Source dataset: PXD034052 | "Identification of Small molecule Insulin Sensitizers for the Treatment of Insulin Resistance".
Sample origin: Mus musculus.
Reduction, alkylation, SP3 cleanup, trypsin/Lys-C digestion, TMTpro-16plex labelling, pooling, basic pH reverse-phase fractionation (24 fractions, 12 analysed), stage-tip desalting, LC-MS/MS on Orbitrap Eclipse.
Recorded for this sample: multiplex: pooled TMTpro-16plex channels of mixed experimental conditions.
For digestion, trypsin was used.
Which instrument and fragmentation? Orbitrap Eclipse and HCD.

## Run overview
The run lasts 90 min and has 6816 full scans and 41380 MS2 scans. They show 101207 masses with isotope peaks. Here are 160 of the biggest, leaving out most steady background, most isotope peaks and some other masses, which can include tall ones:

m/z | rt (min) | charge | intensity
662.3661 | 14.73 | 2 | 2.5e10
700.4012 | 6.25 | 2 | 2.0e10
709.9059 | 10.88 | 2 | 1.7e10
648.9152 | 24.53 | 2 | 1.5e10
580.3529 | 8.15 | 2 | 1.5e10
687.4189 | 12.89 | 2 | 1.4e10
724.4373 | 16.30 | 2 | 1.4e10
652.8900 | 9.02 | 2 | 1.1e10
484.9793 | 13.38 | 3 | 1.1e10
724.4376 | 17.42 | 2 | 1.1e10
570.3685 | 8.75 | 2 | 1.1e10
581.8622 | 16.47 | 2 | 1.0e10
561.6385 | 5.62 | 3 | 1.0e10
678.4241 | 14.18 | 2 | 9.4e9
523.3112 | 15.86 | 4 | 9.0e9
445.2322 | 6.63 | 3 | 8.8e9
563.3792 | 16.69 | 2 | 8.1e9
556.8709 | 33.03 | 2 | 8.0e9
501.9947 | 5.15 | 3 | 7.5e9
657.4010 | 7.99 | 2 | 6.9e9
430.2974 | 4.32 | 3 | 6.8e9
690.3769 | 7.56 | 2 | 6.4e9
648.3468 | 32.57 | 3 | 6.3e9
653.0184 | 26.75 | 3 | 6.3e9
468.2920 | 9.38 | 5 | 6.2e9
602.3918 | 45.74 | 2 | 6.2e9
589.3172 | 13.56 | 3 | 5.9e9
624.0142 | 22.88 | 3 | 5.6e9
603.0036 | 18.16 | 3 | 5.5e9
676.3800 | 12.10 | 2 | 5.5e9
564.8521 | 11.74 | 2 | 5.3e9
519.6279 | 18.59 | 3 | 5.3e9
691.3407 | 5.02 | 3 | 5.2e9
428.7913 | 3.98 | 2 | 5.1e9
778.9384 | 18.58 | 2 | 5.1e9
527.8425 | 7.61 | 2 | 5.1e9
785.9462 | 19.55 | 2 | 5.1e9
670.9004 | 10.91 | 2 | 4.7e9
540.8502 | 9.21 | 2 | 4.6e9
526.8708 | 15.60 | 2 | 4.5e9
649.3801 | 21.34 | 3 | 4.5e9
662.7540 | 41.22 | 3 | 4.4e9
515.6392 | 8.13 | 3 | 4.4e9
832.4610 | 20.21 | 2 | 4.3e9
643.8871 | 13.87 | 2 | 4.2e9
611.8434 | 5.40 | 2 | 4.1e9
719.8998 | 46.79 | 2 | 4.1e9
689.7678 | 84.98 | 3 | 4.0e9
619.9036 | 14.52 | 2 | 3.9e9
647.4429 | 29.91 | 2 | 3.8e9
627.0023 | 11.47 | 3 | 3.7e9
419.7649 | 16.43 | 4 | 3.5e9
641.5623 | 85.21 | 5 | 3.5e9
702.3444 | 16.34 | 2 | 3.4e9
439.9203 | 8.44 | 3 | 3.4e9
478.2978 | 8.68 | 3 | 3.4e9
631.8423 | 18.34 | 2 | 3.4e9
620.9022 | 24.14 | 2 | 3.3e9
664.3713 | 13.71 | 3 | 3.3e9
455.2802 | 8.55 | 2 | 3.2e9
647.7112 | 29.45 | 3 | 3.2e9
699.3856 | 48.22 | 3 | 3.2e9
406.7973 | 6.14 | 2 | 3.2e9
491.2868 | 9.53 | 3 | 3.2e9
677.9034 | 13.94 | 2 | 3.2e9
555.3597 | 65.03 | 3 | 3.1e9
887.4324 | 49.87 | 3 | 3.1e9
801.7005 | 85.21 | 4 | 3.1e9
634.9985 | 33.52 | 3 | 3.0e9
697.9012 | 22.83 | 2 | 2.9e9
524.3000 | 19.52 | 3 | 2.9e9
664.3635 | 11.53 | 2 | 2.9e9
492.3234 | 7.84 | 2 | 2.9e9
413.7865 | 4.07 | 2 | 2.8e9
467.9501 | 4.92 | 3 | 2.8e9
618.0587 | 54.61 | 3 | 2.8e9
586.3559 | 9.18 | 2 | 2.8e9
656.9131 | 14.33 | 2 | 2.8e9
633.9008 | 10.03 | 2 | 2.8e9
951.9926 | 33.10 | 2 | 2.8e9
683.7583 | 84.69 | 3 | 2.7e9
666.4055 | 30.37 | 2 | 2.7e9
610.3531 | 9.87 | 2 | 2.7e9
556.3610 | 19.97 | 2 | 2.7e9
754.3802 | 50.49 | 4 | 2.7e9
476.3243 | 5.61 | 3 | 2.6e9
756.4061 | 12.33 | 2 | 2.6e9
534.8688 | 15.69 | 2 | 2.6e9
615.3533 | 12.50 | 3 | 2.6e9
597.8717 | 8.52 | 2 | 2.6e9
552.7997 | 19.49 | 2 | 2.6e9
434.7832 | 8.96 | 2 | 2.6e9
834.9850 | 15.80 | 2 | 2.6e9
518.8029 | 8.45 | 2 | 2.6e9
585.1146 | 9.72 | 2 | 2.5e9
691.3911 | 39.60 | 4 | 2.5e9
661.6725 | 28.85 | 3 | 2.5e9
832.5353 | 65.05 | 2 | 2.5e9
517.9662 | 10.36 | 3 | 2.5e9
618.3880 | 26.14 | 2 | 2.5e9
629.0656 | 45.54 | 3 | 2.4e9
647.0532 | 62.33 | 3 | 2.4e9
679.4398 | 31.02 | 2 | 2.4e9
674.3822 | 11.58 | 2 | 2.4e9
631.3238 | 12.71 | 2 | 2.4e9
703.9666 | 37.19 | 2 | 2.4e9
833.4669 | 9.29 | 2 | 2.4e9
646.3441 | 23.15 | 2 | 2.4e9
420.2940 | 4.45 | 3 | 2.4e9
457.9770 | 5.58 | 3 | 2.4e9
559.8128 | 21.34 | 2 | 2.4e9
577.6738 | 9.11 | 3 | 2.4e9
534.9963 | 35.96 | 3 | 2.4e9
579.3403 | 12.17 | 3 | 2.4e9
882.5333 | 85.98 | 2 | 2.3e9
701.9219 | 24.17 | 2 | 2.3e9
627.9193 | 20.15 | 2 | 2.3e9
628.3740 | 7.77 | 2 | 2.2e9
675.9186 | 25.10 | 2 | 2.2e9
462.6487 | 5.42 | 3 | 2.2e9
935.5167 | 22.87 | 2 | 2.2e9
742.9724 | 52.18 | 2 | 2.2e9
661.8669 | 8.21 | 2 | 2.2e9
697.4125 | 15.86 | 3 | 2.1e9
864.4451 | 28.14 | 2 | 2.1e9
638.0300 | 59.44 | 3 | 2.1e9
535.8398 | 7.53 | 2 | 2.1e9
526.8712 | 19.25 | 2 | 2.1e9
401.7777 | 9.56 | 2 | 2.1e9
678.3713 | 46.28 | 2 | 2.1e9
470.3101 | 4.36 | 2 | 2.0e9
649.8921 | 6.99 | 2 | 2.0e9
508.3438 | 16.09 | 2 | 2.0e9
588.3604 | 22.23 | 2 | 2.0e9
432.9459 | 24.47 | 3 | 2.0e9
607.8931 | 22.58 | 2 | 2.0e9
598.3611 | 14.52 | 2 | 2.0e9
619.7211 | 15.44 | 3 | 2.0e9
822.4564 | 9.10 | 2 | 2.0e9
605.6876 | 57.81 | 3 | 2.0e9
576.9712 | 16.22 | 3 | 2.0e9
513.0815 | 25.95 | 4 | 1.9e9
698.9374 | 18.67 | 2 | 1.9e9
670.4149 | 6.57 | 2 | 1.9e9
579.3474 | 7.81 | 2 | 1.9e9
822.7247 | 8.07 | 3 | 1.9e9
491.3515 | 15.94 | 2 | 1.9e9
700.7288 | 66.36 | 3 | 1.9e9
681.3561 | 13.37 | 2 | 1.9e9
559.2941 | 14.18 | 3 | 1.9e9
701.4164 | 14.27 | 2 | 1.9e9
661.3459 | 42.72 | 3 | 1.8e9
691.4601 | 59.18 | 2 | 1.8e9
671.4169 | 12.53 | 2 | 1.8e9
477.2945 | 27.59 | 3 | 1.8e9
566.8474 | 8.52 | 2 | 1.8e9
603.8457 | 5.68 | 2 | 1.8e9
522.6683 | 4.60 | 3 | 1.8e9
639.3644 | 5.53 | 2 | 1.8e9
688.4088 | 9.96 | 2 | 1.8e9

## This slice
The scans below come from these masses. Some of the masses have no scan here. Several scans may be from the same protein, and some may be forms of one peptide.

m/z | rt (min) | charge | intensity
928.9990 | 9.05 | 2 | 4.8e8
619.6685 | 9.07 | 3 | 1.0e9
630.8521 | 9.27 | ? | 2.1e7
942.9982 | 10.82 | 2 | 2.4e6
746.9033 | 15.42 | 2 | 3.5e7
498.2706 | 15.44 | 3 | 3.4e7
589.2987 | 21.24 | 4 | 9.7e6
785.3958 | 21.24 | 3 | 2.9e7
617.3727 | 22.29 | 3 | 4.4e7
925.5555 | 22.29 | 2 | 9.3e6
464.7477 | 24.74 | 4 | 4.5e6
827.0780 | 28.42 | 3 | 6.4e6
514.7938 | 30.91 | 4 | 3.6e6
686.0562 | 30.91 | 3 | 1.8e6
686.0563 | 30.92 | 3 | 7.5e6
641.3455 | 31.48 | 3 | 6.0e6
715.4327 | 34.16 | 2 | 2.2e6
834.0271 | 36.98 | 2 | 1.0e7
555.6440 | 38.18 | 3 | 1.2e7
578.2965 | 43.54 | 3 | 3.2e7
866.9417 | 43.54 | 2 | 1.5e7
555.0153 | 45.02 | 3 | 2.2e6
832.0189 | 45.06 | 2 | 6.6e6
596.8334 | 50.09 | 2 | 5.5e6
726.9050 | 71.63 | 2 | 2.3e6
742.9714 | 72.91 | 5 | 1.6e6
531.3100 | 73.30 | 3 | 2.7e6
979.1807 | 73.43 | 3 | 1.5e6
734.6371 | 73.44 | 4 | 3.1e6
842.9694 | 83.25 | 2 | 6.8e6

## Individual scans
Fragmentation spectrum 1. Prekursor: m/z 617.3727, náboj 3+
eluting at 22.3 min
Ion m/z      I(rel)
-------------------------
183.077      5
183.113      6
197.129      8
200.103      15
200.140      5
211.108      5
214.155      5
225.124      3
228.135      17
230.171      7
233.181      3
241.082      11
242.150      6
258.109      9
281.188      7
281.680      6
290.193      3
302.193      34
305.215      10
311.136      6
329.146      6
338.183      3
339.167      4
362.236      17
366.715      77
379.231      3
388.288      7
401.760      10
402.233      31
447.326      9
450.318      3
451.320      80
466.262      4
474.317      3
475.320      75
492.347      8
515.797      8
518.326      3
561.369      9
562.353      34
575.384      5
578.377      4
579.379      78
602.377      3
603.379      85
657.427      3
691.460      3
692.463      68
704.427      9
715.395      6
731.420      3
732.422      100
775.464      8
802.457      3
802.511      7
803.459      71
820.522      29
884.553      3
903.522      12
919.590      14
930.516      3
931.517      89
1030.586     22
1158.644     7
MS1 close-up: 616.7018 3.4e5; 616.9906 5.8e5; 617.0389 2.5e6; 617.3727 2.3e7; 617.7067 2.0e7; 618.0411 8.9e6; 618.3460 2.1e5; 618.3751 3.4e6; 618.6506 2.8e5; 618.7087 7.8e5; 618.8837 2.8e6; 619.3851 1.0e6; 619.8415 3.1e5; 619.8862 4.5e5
Explained peaks: y1 +K(tmtpro) at 451.320; y2 +Q at 579.379; y2 2+ at 290.193; y3 +L at 692.463; y4 +Q at 820.522; y5 +V at 919.590; b1 +(tmtpro)-G at 362.236; b2 +I at 475.320; b3 +Q at 603.379; b4 +E at 732.422; b5 +A at 803.459; b6 +Q at 931.517; b7 +V at 1030.586; b8 +Q at 1158.644; y2-H2O at 561.369; y2-NH3 at 562.353; y2-NH3 2+ at 281.680; y4-H2O at 802.511; b4-NH3 at 715.395; a2 at 447.326; a3 at 575.384; a4 at 704.427; a5 at 775.464; a6 at 903.522; int(AQ) at 200.103; int(QV-CO) at 200.140; int(IQ-CO) at 214.155; int(QV) at 228.135; int(IQ) at 242.150; int(QE) at 258.109; int(QEA-H2O) at 311.136; int(QEA) at 329.146; intact tag at 305.215
Rank 1: (tmtpro)-GIQEAQVQLQK(tmtpro) (99%)
From: Pyridoxal-dependent decarboxylase domain-containing protein 1 (Pdxdc1, Q99K01)

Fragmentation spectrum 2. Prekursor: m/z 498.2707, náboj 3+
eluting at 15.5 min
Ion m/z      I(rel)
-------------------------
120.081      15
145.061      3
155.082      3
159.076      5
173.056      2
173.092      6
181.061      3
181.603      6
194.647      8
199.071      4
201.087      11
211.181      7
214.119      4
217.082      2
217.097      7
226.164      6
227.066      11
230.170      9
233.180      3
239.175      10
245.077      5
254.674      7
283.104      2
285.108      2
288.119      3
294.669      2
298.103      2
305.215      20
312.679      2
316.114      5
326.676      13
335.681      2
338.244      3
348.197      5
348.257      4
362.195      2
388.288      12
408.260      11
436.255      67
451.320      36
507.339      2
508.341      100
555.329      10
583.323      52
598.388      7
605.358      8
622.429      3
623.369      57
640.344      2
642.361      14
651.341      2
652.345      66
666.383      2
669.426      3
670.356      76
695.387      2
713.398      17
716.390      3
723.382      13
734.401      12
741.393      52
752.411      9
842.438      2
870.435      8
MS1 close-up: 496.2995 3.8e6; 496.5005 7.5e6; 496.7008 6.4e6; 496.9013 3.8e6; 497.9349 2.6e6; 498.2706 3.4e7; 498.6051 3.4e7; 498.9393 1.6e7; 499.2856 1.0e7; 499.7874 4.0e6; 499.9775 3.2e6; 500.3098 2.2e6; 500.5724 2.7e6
Explained peaks: y1 +K(tmtpro) at 451.320; y1 2+ at 226.164; y2 +G at 508.341; y2 2+ at 254.674; y3 +N(deam) at 623.369; y4 +E at 752.411; b1 +(tmtpro)-M at 436.255; b2 +F at 583.323; b3 +S at 670.356; b4 +A at 741.393; b5 +E at 870.435; y3-H2O at 605.358; y4-H2O at 734.401; b3-H2O at 652.345; b4-H2O at 723.382; a1 at 408.260; a2 at 555.329; a3 at 642.361; a4 at 713.398; a5 at 842.438; int(N(deam)G-CO) at 145.061; int(SA) at 159.076; int(N(deam)G) at 173.056; int(AE-CO) at 173.092; int(AE) at 201.087; int(EN(deam)-CO) at 217.082; int(EN(deam)-H2O) at 227.066; int(EN(deam)) at 245.077; int(SAE) at 288.119; int(AEN(deam)-H2O) at 298.103; int(AEN(deam)) at 316.114; F immonium at 120.081; intact tag at 305.215
Rank 1: (tmtpro)-MFSAEN(deam)GK(tmtpro) (99%)
From: Transaldolase (Taldo1, Q93092)

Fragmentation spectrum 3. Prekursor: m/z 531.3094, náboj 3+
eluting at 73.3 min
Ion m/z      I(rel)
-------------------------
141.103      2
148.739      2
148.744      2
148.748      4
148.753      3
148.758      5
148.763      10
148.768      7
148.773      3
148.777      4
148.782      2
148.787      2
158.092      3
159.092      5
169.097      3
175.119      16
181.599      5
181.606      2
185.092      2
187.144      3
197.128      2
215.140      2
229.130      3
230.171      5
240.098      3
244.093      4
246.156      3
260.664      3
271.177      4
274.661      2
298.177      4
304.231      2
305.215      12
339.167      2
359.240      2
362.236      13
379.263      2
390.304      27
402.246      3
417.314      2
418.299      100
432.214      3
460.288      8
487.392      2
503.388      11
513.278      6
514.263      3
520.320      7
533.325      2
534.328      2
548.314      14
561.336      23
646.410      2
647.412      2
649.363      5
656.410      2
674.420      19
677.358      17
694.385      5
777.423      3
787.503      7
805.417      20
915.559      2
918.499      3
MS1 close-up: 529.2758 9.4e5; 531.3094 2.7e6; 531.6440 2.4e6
Explained peaks: y1 +R at 175.119; y2 +A at 246.156; y3 +I at 359.240; y4 +T at 460.288; y5 +T at 561.336; y6 +L at 674.420; y7 +L at 787.503; y8 +Q at 915.559; b1 +(tmtpro)-G at 362.236; b2 +W at 548.314; b3 +E at 677.358; b4 +Q at 805.417; b5 +L at 918.499; y1-NH3 at 158.092; y2-NH3 at 229.130; y6-H2O at 656.410; a2 at 520.320; a3 at 649.363; a4 at 777.423; W immonium at 159.092; intact tag at 305.215
Rank 1: (tmtpro)-GWEQLLTTIAR (99%)
From: Alpha-actinin-1 (Actn1, Q7TPR4) (or a close relative)

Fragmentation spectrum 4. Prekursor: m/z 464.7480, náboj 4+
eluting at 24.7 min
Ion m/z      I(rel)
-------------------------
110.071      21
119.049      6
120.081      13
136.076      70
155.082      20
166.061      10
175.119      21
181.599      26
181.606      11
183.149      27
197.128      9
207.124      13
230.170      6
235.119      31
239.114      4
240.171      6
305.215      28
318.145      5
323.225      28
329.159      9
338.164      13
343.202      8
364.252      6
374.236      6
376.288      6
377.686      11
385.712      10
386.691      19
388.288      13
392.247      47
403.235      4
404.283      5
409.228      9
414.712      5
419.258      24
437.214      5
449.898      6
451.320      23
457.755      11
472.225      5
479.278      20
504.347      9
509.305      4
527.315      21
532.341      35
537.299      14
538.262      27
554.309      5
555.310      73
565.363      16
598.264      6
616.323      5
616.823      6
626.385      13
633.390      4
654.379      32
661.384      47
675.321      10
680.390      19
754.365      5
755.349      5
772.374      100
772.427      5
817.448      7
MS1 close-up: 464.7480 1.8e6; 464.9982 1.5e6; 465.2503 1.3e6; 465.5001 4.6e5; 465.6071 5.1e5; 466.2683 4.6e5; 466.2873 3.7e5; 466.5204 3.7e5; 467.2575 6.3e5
Explained peaks: y1 +R at 175.119; y3 +FD at 437.214; y4 +T at 538.262; y5 +H at 675.321; y5 2+ at 338.164; y6 +P at 772.374; y6 2+ at 386.691; b1 +(tmtpro)-S at 392.247; b2 +Y at 555.310; b3 +V at 654.379; b4 +Y at 817.448; y5-H2O 2+ at 329.159; y6-H2O at 754.365; y6-NH3 at 755.349; y6-H2O 2+ at 377.686; b2-H2O at 537.299; a1 at 364.252; a2 at 527.315; a3 at 626.385; int(GP) at 155.082; int(PH-CO) at 207.124; int(PH) at 235.119; int(HT) at 239.114; int(YGP) at 318.145; int(PHTFD) at 598.264; H immonium at 110.071; F immonium at 120.081; Y immonium at 136.076; intact tag at 305.215
Rank 1: (tmtpro)-SYVYGPIPHTFDR (99%)
From: Cytochrome c oxidase subunit 4 isoform 1, mitochondrial (Cox4i1, P19783)

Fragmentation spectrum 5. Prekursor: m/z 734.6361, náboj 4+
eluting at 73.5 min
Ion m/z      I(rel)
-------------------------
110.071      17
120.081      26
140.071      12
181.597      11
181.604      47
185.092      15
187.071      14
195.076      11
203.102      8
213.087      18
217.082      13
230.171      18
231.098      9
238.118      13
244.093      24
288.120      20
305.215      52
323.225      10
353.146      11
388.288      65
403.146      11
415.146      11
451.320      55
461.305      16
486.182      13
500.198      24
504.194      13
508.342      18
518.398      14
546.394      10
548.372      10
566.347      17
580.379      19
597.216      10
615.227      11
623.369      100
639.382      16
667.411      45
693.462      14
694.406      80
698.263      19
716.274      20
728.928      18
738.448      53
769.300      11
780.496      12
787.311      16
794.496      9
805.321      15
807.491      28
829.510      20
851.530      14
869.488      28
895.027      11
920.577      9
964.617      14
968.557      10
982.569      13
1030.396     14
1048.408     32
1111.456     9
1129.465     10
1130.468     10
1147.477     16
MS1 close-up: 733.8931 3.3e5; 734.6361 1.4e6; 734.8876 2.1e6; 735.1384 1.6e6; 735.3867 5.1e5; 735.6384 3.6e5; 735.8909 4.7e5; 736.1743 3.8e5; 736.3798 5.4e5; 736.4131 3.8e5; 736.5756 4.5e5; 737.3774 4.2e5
Explained peaks: y1 +K(tmtpro) at 451.320; y2 +D at 566.347; y3 +G at 623.369; y4 +A at 694.406; y5 +L at 807.491; y6 +I at 920.577; y10 2+ at 829.510; y11 2+ +M at 895.027; b2 +ET at 231.098; b8 at 805.321; b10 +DQ at 1048.408; b11 +V at 1147.477; b2-H2O at 213.087; b5-H2O at 500.198; b6-H2O at 615.227; b7-H2O at 716.274; b8-H2O at 787.311; b10-H2O at 1030.396; b11-H2O at 1129.465; a2 at 203.102; int(AD) at 187.071; int(DT) at 217.082; int(DQ) at 244.093; int(TAD) at 288.120; int(ADTD) at 403.146; int(K(tmtpro)I-CO) at 518.398; int(K(tmtpro)I) at 546.394; int(FK(tmtpro)) at 580.379; int(SFK(tmtpro)) at 667.411; int(FK(tmtpro)I) at 693.462; int(ASFK(tmtpro)) at 738.448; int(SFK(tmtpro)I) at 780.496; F immonium at 120.081; intact tag at 305.215; b11-H2O M+1 at 1130.468
Rank 1: ETADTDTADQVMASFK(tmtpro)ILAGDK(tmtpro) (99%)
From: Alpha-actinin-1 (Actn1, Q7TPR4)

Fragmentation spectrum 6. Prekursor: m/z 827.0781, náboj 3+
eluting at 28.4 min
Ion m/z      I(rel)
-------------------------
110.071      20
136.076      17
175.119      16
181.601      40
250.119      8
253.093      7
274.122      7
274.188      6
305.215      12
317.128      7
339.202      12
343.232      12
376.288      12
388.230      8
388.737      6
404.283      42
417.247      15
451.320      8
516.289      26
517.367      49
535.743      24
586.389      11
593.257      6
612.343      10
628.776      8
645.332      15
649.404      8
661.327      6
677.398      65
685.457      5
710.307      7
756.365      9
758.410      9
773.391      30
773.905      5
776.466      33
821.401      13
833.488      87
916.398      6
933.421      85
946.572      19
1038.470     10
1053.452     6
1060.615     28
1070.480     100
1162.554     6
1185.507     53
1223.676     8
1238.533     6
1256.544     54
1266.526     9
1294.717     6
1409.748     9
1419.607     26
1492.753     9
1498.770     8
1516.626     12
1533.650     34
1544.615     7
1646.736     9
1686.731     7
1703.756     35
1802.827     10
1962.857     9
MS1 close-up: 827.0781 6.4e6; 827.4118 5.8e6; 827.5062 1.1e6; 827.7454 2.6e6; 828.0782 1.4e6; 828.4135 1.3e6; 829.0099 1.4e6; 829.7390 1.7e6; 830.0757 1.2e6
Explained peaks: y1 +R at 175.119; y2 +V at 274.188; y3 +N at 388.230; y4 +Q at 516.289; y5 +E at 645.332; y6 +Q at 773.391; y7 +C(cam) at 933.421; y8 +H at 1070.480; y8 2+ at 535.743; y9 +D at 1185.507; y9 2+ at 593.257; y10 +A at 1256.544; y10 2+ at 628.776; y11 +Y at 1419.607; y11 2+ at 710.307; y12 +N at 1533.650; y13 +L at 1646.736; y14 +G at 1703.756; y15 +V at 1802.827; y16 +C(cam) at 1962.857; y17 2+ +I at 1038.470; b1 +(tmtpro)-V at 404.283; b2 +I at 517.367; b3 +C(cam) at 677.398; b4 +V at 776.466; b5 +G at 833.488; b6 +L at 946.572; b7 +N at 1060.615; b8 +Y at 1223.676; b9 +A at 1294.717; b10 +D at 1409.748; b11 2+ +H at 773.905; y6-NH3 at 756.365; y7-NH3 at 916.398; y8-NH3 at 1053.452; y10-H2O at 1238.533; y12-NH3 at 1516.626; y14-NH3 at 1686.731; a1 at 376.288; a3 at 649.404; precursor-NH3 3+ at 821.401; int(DH) at 253.093; int(IC(cam)) at 274.122; int(C(cam)VG) at 317.128; H immonium at 110.071; Y immonium at 136.076; intact tag at 305.215
Rank 1: (tmtpro)-VIC(cam)VGLNYADHC(cam)QEQNVR (99%)
From: Oxaloacetate tautomerase Fahd2a, mitochondrial (Fahd2a, Q3TC72)

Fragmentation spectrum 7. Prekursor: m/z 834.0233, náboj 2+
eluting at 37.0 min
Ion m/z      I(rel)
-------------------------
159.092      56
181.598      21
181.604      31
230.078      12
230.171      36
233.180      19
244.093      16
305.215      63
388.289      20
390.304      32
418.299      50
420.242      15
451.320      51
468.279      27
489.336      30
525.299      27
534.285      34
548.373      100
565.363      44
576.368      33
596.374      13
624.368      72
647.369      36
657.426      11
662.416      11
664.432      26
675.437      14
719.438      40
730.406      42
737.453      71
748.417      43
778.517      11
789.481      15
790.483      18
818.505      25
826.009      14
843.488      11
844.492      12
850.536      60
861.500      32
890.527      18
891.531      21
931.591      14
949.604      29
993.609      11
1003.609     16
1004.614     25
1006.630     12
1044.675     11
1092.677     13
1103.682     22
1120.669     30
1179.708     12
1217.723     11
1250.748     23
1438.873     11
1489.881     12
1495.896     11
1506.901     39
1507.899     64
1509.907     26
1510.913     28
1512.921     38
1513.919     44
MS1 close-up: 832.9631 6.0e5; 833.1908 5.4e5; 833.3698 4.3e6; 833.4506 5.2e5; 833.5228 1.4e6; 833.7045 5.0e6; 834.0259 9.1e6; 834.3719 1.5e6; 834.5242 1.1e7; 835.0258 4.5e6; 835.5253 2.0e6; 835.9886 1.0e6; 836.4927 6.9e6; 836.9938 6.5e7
Explained peaks: y1 +K(tmtpro) at 451.320; y2 +N at 565.363; y3 +V at 664.432; b1 +(tmtpro)-I at 418.299; b2 +A at 489.336; b3 +S at 576.368; b4 +V at 675.437; b5 +N at 789.481; b6 +T at 890.527; b7 +L at 1003.609; b4-H2O at 657.426; a1 at 390.304; a3 at 548.373; intact tag at 305.215
Rank 1: (tmtpro)-IASVNTLVNK(tmtpro) (99%)
From: Arfaptin-1 (Arfip1, G5E8V9)

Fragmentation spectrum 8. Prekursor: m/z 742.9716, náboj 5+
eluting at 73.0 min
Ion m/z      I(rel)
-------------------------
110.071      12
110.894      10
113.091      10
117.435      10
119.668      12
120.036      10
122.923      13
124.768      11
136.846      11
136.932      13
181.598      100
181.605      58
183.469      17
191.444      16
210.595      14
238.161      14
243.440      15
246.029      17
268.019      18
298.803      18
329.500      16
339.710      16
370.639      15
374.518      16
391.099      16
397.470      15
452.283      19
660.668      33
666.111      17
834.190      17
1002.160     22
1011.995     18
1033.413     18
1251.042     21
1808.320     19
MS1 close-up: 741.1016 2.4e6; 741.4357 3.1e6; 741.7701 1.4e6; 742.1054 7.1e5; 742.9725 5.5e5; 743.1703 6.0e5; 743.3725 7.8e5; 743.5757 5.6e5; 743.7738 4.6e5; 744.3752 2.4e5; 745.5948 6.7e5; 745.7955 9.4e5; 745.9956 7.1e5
Explained peaks: no assignments
Rank 1: no confident match

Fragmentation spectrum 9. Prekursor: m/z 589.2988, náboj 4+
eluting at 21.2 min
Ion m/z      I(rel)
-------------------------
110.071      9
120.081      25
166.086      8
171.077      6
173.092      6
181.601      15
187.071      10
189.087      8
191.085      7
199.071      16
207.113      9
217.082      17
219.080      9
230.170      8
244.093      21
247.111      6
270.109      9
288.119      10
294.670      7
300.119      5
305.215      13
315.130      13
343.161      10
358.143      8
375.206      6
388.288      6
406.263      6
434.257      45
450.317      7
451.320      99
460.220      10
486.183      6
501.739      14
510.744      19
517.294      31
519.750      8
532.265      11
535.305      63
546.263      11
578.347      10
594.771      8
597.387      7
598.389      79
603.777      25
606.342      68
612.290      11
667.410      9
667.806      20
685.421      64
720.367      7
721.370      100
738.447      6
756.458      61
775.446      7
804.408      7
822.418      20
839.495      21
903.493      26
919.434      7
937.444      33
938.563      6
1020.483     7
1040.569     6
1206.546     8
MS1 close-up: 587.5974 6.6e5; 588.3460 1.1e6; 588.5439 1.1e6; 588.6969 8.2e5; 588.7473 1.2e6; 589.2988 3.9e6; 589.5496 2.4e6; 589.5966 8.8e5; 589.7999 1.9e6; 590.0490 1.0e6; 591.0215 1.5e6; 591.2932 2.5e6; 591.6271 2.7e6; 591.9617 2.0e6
Explained peaks: y1 +K(tmtpro) at 451.320; y2 +F at 598.389; y3 +S at 685.421; y4 +A at 756.458; y5 +M(ox) at 903.493; b1 +(tmtpro)-E at 434.257; b2 +T at 535.305; b3 +A at 606.342; b4 +D at 721.370; b5 +T at 822.418; b6 +D at 937.444; y3-H2O at 667.410; y4-H2O at 738.447; y5-CH4SO at 839.495; y6-CH4SO at 938.563; b2-H2O at 517.294; b5-H2O at 804.408; b6-H2O at 919.434; b7-H2O at 1020.483; b9-H2O at 1206.546; a1 at 406.263; a3 at 578.347; int(TA) at 173.092; int(AD) at 187.071; int(DT-CO) at 189.087; int(M(ox)A-CO) at 191.085; int(DT-H2O) at 199.071; int(DT) at 217.082; int(M(ox)A) at 219.080; int(DQ) at 244.093; int(VM(ox)) at 247.111; int(TAD-H2O) at 270.109; int(TAD) at 288.119; int(ADQ) at 315.130; int(DQV) at 343.161; F immonium at 120.081; intact tag at 305.215
Rank 1: (tmtpro)-ETADTDTADQVM(ox)ASFK(tmtpro) (99%)
From: Alpha-actinin-1 (Actn1, Q7TPR4)

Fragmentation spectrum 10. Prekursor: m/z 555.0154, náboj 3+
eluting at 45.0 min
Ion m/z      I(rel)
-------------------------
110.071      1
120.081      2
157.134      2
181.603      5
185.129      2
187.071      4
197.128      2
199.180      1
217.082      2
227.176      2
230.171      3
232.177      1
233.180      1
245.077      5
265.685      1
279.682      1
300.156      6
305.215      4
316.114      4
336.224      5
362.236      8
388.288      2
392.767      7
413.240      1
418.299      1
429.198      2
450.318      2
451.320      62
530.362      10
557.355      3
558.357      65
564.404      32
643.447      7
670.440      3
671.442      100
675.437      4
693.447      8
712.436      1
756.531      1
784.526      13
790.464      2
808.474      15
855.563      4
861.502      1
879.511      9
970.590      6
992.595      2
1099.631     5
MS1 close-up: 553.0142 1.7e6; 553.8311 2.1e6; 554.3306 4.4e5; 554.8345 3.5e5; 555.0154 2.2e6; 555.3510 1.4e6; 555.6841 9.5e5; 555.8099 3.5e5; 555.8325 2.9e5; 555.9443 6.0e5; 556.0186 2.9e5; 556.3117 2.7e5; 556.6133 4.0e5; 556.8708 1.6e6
Explained peaks: y1 +K(tmtpro) at 451.320; y2 +I at 564.404; y3 +E at 693.447; y4 +D at 808.474; y5 +A at 879.511; y6 +L at 992.595; b1 +(tmtpro)-G at 362.236; b3 +PV at 558.357; b4 +I at 671.442; b5 +L at 784.526; b6 +A at 855.563; b7 +D at 970.590; b8 +E at 1099.631; y3-H2O at 675.437; y4-H2O at 790.464; y5-H2O at 861.502; a3 at 530.362; a4 at 643.447; a5 at 756.531; int(LA-CO) at 157.134; int(LA) at 185.129; int(AD) at 187.071; int(PV) at 197.128; int(IL-CO) at 199.180; int(DE-CO) at 217.082; int(IL) at 227.176; int(DE) at 245.077; int(LAD) at 300.156; int(ADE) at 316.114; int(ILAD) at 413.240; int(LADE) at 429.198; intact tag at 305.215
Rank 1: (tmtpro)-GPVILADEIK(tmtpro) (99%)
From: Arfaptin-1 (Arfip1, G5E8V9)

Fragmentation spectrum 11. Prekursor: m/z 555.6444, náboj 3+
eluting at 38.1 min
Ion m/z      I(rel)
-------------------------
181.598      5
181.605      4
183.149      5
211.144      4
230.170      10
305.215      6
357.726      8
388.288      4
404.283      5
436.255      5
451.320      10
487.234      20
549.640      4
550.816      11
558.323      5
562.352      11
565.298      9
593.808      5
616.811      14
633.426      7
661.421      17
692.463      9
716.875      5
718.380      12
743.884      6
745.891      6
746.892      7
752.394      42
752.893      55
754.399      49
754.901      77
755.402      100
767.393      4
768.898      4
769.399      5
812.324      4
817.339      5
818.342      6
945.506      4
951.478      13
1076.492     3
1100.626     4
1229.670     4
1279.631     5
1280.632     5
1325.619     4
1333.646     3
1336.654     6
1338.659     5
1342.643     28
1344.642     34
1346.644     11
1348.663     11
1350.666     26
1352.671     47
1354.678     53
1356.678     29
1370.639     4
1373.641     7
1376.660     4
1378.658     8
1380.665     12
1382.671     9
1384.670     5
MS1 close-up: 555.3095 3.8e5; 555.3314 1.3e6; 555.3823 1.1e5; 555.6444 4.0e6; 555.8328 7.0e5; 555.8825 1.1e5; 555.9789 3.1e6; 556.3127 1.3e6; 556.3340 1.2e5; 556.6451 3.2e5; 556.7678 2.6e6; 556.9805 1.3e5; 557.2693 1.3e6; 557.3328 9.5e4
Explained peaks: no assignments
Rank 1: unidentified

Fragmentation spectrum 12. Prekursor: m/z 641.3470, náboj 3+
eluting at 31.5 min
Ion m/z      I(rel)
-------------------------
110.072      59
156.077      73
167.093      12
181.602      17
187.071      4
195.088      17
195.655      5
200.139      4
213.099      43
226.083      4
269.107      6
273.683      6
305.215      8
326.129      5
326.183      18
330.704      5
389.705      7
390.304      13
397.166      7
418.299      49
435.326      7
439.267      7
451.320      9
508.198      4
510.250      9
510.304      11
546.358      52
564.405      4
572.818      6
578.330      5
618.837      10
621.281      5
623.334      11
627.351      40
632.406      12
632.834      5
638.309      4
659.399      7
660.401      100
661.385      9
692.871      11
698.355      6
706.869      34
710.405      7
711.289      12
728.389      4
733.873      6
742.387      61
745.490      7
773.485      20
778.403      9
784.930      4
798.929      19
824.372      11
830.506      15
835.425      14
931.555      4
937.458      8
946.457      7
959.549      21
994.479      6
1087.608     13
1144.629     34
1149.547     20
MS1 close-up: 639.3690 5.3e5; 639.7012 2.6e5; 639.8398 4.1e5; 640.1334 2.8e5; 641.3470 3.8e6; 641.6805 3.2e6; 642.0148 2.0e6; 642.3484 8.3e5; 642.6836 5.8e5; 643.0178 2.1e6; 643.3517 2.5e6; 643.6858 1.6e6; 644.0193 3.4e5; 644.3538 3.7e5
Explained peaks: y1 +H at 156.077; y2 +G at 213.099; y3 +L at 326.183; y4 +L at 439.267; y5 +A at 510.304; y7 +HM at 778.403; y7 2+ at 389.705; y8 +G at 835.425; y11 +GEQ at 1149.547; b1 +(tmtpro)-I at 418.299; b2 +Q at 546.358; b3 +N at 660.401; b4 +I at 773.485; b5 +G at 830.506; b6 +E at 959.549; b7 +Q at 1087.608; b8 +G at 1144.629; b10 2+ +HM at 706.869; b11 2+ +A at 742.387; b12 2+ +L at 798.929; y2-H2O at 195.088; y9-NH3 at 946.457; b9-NH3 2+ at 632.834; b10-NH3 2+ at 698.355; b11-NH3 2+ at 733.873; a1 at 390.304; a3 at 632.406; a4 at 745.490; a6 at 931.555; int(GE) at 187.071; int(HM) at 269.107; int(GHM) at 326.129; int(GHMA) at 397.166; H immonium at 110.072; intact tag at 305.215
Rank 1: (tmtpro)-IQNIGEQGHMALLGH (99%)
From: Pyridoxal-dependent decarboxylase domain-containing protein 1 (Pdxdc1, Q99K01)

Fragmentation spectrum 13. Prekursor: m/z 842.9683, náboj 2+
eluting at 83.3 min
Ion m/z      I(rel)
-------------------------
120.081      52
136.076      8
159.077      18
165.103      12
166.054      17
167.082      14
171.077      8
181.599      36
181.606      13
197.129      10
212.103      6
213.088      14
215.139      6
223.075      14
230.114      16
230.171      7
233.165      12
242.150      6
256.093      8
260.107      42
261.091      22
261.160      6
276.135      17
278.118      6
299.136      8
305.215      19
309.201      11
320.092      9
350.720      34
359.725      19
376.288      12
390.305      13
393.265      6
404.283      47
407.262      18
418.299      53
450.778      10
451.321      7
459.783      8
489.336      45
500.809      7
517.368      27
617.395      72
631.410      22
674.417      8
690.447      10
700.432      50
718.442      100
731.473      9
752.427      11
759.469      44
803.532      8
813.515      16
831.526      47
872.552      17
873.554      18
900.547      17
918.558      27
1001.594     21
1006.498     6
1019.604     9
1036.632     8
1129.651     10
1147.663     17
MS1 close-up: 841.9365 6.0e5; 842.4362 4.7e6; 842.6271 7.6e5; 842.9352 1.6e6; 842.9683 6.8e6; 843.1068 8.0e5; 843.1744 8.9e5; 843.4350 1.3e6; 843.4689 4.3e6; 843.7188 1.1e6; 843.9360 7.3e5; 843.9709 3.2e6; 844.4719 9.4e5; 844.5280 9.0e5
Explained peaks: y2 +QM at 278.118; b1 +(tmtpro)-L at 418.299; b2 +A at 489.336; b3 +Q at 617.395; b4 +T at 718.442; b5 +L at 831.526; b6 +S at 918.558; b7 +T at 1019.604; b8 +Q at 1147.663; y2-H2O at 260.107; y2-NH3 at 261.091; b4-H2O at 700.432; b5-H2O at 813.515; b6-H2O at 900.547; b7-H2O at 1001.594; b8-H2O at 1129.651; a1 at 390.305; a4 at 690.447; a5 at 803.532; int(TL-H2O) at 197.129; int(QT-H2O) at 212.103; int(TL) at 215.139; int(QT) at 230.114; int(LF-CO) at 233.165; int(QL) at 242.150; int(LF) at 261.160; int(FQ) at 276.135; F immonium at 120.081; intact tag at 305.215
Rank 1: (tmtpro)-LAQTLSTQLFQM (99%)
From: Arfaptin-1 (Arfip1, G5E8V9)

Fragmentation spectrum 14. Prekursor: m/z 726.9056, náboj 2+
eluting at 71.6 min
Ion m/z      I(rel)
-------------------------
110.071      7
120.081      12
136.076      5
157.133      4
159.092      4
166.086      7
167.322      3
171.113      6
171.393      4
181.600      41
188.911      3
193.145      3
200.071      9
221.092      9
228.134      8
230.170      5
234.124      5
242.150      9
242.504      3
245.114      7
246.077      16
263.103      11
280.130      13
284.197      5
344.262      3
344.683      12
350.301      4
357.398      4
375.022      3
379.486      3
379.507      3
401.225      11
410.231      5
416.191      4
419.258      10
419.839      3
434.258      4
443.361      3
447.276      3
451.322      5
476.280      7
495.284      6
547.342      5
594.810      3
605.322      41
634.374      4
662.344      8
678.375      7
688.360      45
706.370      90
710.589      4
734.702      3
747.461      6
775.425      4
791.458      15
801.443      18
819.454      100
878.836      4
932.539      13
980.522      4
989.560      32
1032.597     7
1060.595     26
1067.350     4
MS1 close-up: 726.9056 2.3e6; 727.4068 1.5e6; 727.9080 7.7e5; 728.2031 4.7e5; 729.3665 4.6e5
Explained peaks: y1 +F at 166.086; y2 +N at 280.130; b1 +(tmtpro)-N at 419.258; b2 +G at 476.280; b3 +E at 605.322; b4 +T at 706.370; b5 +L at 819.454; b6 +L at 932.539; b7 +G at 989.560; b8 +A at 1060.595; y2-NH3 at 263.103; b4-H2O at 688.360; b5-H2O at 801.443; a4 at 678.375; a5 at 791.458; a8 at 1032.597; int(LG) at 171.113; int(IN) at 228.134; int(LGA) at 242.150; int(LLG) at 284.197; F immonium at 120.081
Rank 1: (tmtpro)-NGETLLGAINF (99%)
From: Arfaptin-1 (Arfip1, G5E8V9)

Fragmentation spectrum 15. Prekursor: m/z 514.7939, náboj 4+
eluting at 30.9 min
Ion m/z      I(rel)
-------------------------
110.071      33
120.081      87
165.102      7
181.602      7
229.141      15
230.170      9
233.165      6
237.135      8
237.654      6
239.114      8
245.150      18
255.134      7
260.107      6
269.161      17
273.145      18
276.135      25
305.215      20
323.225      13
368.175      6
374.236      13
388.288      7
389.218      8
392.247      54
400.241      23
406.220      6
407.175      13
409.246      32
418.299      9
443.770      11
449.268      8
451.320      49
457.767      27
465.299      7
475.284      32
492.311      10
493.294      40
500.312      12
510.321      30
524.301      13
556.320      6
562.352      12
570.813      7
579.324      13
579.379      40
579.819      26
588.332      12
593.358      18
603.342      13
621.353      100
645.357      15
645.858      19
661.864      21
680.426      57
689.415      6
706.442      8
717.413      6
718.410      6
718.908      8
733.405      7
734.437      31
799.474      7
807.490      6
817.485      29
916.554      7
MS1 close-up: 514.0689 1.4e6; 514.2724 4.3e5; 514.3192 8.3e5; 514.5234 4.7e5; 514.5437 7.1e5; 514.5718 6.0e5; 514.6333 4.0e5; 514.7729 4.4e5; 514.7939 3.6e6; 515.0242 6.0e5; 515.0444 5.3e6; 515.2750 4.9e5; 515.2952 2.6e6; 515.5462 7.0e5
Explained peaks: y1 +K(tmtpro) at 451.320; y2 +Q at 579.379; y3 +T at 680.426; y4 +H at 817.485; y4 2+ at 409.246; y5 +V at 916.554; y6 2+ +M at 524.301; y7 2+ +Q at 588.332; y8 2+ +F at 661.864; y9 2+ +L at 718.410; b1 +(tmtpro)-S at 392.247; b2 +T at 493.294; b3 +Q at 621.353; b4 +L at 734.437; y2-NH3 at 562.352; y4-H2O at 799.474; y4-H2O 2+ at 400.241; y7-H2O 2+ at 579.324; y7-NH3 2+ at 579.819; b2-H2O at 475.284; b3-H2O at 603.342; b4-NH3 at 717.413; a2 at 465.299; a3 at 593.358; a4 at 706.442; int(VH) at 237.135; int(HT) at 239.114; int(QM) at 260.107; int(FQ) at 276.135; int(MVH) at 368.175; int(QLF) at 389.218; int(FQM) at 407.175; H immonium at 110.071; F immonium at 120.081; intact tag at 305.215; y9 2+ M+1 at 718.908
Rank 1: (tmtpro)-STQLFQMVHTQK(tmtpro) (99%)
From: Arfaptin-1 (Arfip1, G5E8V9)

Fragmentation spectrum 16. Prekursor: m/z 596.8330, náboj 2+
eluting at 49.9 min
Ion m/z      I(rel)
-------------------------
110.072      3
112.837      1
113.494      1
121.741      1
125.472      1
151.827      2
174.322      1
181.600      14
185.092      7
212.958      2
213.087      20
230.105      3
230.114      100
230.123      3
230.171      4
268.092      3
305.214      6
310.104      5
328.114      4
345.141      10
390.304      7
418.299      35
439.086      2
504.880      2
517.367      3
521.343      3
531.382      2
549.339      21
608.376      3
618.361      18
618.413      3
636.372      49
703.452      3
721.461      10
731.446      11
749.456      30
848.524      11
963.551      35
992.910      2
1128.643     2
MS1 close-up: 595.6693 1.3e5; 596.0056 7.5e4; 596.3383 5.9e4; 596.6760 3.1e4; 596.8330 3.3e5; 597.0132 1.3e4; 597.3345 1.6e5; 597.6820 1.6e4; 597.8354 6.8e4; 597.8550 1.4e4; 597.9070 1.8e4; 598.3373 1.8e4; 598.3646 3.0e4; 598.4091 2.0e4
Explained peaks: y2 +PN at 230.114; y3 +D at 345.141; b1 +(tmtpro)-I at 418.299; b2 +M at 549.339; b3 +S at 636.372; b4 +I at 749.456; b5 +V at 848.524; b6 +D at 963.551; y2-NH3 at 213.087; y3-NH3 at 328.114; b3-H2O at 618.361; b4-H2O at 731.446; a1 at 390.304; a2 at 521.343; a3 at 608.376; a4 at 721.461; intact tag at 305.214
Rank 1: (tmtpro)-IMSIVDPN (99%)
From: Alpha-actinin-1 (Actn1, Q7TPR4)

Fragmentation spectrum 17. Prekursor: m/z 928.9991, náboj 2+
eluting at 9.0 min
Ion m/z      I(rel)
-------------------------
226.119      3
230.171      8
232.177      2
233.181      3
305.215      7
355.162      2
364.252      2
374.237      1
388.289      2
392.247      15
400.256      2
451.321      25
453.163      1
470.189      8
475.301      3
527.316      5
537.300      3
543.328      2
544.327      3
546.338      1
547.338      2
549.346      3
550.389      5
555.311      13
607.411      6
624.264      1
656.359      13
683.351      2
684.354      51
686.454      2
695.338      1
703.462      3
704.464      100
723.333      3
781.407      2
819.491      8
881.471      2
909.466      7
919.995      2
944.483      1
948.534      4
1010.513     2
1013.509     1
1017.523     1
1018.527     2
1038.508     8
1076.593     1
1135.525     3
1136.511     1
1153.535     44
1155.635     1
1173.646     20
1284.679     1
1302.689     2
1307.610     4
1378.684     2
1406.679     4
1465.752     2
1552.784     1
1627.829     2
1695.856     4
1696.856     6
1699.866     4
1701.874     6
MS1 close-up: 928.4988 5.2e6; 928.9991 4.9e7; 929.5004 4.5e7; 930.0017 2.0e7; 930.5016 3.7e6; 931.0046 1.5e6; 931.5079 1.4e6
Explained peaks: y1 +K(tmtpro) at 451.321; y2 +V at 550.389; y3 +G at 607.411; y4 +P at 704.464; y5 +D at 819.491; y6 +E at 948.534; y7 +Q at 1076.593; y8 +P at 1173.646; y9 +E at 1302.689; y10 +Y at 1465.752; b1 +(tmtpro)-S at 392.247; b2 +Y at 555.311; b3 +E at 684.354; b4 +P at 781.407; b5 +Q at 909.466; b6 +E at 1038.508; b7 +D at 1153.535; b9 +PG at 1307.610; b10 +V at 1406.679; y4-H2O at 686.454; y8-H2O at 1155.635; y9-H2O at 1284.679; b2-H2O at 537.300; b7-H2O at 1135.525; b7-NH3 at 1136.511; a1 at 364.252; a2 at 527.316; a3 at 656.359; a5 at 881.471; a6 at 1010.513; a10 at 1378.684; precursor-H2O 2+ at 919.995; int(PQ) at 226.119; int(EPQ) at 355.162; int(PQED) at 470.189; int(PQEDPG) at 624.264; intact tag at 305.215
Rank 1: (tmtpro)-SYEPQEDPGVK(tmtpro) (99%)
From: Transaldolase (Taldo1, Q93092)

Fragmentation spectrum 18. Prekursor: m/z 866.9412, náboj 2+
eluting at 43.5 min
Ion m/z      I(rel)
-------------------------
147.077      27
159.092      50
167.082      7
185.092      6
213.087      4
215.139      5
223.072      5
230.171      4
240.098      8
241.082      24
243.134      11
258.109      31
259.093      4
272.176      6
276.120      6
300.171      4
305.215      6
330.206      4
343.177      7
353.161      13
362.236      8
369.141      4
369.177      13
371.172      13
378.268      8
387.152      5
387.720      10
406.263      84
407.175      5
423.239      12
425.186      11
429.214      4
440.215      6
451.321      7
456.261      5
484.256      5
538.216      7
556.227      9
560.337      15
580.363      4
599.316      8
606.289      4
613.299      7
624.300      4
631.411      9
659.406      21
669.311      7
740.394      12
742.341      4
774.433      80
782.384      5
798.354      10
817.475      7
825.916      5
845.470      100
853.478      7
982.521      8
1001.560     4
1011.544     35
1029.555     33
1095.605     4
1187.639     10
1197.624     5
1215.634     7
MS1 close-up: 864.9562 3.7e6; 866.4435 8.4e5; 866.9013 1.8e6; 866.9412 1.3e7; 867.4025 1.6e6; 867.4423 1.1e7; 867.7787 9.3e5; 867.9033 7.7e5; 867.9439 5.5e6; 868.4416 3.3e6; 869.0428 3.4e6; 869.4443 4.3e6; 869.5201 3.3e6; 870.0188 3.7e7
Explained peaks: y1 +Q at 147.077; y2 +E at 276.120; b1 +(tmtpro)-T at 406.263; b3 +PG at 560.337; b4 +V at 659.406; b5 +D at 774.433; b6 +A at 845.470; b8 +PS at 1029.555; b9 +W at 1215.634; y2-H2O at 258.109; y2-NH3 at 259.093; y3-H2O at 387.152; b8-H2O at 1011.544; b9-H2O at 1197.624; a1 at 378.268; a4 at 631.411; a6 at 817.475; a8 at 1001.560; a9 at 1187.639; int(PS-H2O) at 167.082; int(PS) at 185.092; int(LE-CO) at 215.139; int(LE) at 243.134; int(WL-CO) at 272.176; int(WL) at 300.171; int(PSW-H2O) at 353.161; int(PGVD) at 369.177; int(PSW) at 371.172; int(WLE) at 429.214; int(PGVDA) at 440.215; int(PSWL) at 484.256; int(PSWLE) at 613.299; int(PSWLEE) at 742.341; W immonium at 159.092; intact tag at 305.215
Rank 1: (tmtpro)-TPGVDAPSWLEEQ (99%)
From: Arfaptin-1 (Arfip1, G5E8V9)

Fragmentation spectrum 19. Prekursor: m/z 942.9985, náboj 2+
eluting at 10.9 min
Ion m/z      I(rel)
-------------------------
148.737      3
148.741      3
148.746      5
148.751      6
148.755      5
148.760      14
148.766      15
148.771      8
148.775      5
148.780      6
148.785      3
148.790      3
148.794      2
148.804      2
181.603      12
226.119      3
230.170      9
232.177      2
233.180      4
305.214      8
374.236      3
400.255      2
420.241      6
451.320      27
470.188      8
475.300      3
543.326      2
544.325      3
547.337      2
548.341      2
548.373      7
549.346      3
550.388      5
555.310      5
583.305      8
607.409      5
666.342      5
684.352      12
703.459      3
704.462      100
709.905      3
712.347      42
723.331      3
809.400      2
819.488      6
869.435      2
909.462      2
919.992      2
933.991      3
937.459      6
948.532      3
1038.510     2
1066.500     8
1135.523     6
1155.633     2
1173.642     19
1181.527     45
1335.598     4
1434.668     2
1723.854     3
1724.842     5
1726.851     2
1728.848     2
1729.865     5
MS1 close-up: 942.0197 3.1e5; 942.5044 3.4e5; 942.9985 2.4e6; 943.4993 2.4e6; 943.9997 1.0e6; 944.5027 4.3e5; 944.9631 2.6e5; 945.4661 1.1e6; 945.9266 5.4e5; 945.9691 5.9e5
Relative to scan 17, this peptide measures about 28.00 Da heavier. The peaks in common include scan 17's y1, y2, y3, y4, y5, y6 and y8. Moved by the same mass: scan 17's b1 to 420.241, b2 to 583.305, b3 to 712.347, b4 to 809.400, b5 to 937.459.
Explained peaks: y1 +K(tmtpro) at 451.320; y2 +V at 550.388; y3 +G at 607.409; y4 +P at 704.462; y5 +D at 819.488; y6 +E at 948.532; y8 +PQ at 1173.642; b1 +(tmtpro)-S(fo) at 420.241; b2 +Y at 583.305; b3 +E at 712.347; b4 +P at 809.400; b5 +Q at 937.459; b6 +E at 1066.500; b7 +D at 1181.527; b9 +PG at 1335.598; b10 +V at 1434.668; y8-H2O at 1155.633; a2 at 555.310; a3 at 684.352; a5 at 909.462; a6 at 1038.510; precursor-H2O 2+ at 933.991; int(PQ) at 226.119; int(PQED) at 470.188; intact tag at 305.214
Rank 1: (tmtpro)-S(fo)YEPQEDPGVK(tmtpro) (90%)
From: Transaldolase (Taldo1, Q93092)

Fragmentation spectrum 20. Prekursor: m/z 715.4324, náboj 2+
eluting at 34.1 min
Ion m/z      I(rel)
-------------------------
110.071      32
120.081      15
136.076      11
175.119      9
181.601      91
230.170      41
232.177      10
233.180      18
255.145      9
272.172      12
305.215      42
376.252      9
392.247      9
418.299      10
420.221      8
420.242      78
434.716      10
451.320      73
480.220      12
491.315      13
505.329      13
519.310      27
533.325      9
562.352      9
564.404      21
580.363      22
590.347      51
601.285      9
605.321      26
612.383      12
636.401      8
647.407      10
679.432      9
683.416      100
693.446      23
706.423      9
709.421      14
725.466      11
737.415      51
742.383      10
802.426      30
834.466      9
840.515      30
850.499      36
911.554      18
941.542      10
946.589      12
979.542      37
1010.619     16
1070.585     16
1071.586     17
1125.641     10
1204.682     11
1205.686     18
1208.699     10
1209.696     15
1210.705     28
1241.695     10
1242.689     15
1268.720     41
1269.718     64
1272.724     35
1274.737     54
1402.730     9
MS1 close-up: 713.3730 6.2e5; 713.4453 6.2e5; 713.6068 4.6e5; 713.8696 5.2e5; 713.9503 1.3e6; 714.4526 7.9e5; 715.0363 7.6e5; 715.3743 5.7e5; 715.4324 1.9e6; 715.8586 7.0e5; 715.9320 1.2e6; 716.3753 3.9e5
Explained peaks: y1 +K(tmtpro) at 451.320; y2 +E at 580.363; y3 +L at 693.446; y4 +F at 840.515; y5 +A at 911.554; y6 +V at 1010.619; b1 +(tmtpro)-D at 420.242; b2 +V at 519.310; b3 +A at 590.347; b4 +F at 737.415; b5 +L at 850.499; b6 +E at 979.542; a1 at 392.247; a2 at 491.315; a3 at 562.352; a4 at 709.421; precursor-H2O 2+ at 706.423; F immonium at 120.081; intact tag at 305.215
Rank 1: (tmtpro)-DVAFLEK(tmtpro) (99%)
From: Pyridoxal-dependent decarboxylase domain-containing protein 1 (Pdxdc1, Q99K01)

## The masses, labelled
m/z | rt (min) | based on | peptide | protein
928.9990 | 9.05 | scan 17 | (tmtpro)-SYEPQEDPGVK(tmtpro) | Taldo1
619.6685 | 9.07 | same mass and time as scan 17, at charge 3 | (tmtpro)-SYEPQEDPGVK(tmtpro) | Taldo1
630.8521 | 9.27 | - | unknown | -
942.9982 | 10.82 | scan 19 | (tmtpro)-S(fo)YEPQEDPGVK(tmtpro) | Taldo1
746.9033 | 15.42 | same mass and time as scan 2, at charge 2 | (tmtpro)-MFSAEN(deam)GK(tmtpro) | Taldo1
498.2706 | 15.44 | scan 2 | (tmtpro)-MFSAEN(deam)GK(tmtpro) | Taldo1
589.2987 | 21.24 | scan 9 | (tmtpro)-ETADTDTADQVM(ox)ASFK(tmtpro) | Actn1
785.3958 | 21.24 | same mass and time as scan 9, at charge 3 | (tmtpro)-ETADTDTADQVM(ox)ASFK(tmtpro) | Actn1
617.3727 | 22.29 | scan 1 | (tmtpro)-GIQEAQVQLQK(tmtpro) | Pdxdc1
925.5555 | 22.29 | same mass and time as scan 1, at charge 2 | (tmtpro)-GIQEAQVQLQK(tmtpro) | Pdxdc1
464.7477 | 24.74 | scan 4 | (tmtpro)-SYVYGPIPHTFDR | Cox4i1
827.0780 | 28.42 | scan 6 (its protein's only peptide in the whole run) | (tmtpro)-VIC(cam)VGLNYADHC(cam)QEQNVR | Fahd2a (rests on one peptide)
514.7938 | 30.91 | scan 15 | (tmtpro)-STQLFQMVHTQK(tmtpro) | Arfip1
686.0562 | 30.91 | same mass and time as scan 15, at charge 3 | (tmtpro)-STQLFQMVHTQK(tmtpro) | Arfip1
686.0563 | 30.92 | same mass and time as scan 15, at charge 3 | (tmtpro)-STQLFQMVHTQK(tmtpro) | Arfip1
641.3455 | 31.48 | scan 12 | (tmtpro)-IQNIGEQGHMALLGH | Pdxdc1
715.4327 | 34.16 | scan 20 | (tmtpro)-DVAFLEK(tmtpro) | Pdxdc1
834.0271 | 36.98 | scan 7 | (tmtpro)-IASVNTLVNK(tmtpro) | Arfip1
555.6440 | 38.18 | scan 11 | unknown | -
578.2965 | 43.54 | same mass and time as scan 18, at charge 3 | (tmtpro)-TPGVDAPSWLEEQ | Arfip1
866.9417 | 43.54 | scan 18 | (tmtpro)-TPGVDAPSWLEEQ | Arfip1
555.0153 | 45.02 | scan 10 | (tmtpro)-GPVILADEIK(tmtpro) | Arfip1
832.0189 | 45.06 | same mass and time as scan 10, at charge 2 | (tmtpro)-GPVILADEIK(tmtpro) | Arfip1
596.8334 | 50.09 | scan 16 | (tmtpro)-IMSIVDPN | Actn1
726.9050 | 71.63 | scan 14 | (tmtpro)-NGETLLGAINF | Arfip1
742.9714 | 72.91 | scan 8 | unknown | -
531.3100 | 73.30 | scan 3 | (tmtpro)-GWEQLLTTIAR | Actn1 (or a close relative)
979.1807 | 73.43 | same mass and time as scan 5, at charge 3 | ETADTDTADQVMASFK(tmtpro)ILAGDK(tmtpro) | Actn1
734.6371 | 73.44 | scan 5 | ETADTDTADQVMASFK(tmtpro)ILAGDK(tmtpro) | Actn1
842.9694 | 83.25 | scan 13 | (tmtpro)-LAQTLSTQLFQM | Arfip1

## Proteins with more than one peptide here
- Scans 1, 12 and 20: 3 peptides of Pyridoxal-dependent decarboxylase domain-containing protein 1 (Pdxdc1, Q99K01). These scans cover residues 82-96, 217-223 and 616-626 of its 787 residues.
- Scans 2, 17 and 19: 2 peptides of Transaldolase (Taldo1, Q93092). These scans cover residues 205-215 and 330-337 of its 337 residues.
- Scans 3, 5, 9 and 16: 4 peptides of Alpha-actinin-1 (Actn1, Q7TPR4). These scans cover residues 716-726, 795-802 and 819-840 of its 892 residues. 1 of the peptides could also come from a close relative.
- Scans 7, 10, 13, 14, 15 and 18: 6 peptides of Arfaptin-1 (Arfip1, G5E8V9). These scans cover residues 109-118, 178-194, 227-237, 239-248 and 361-373 of its 373 residues.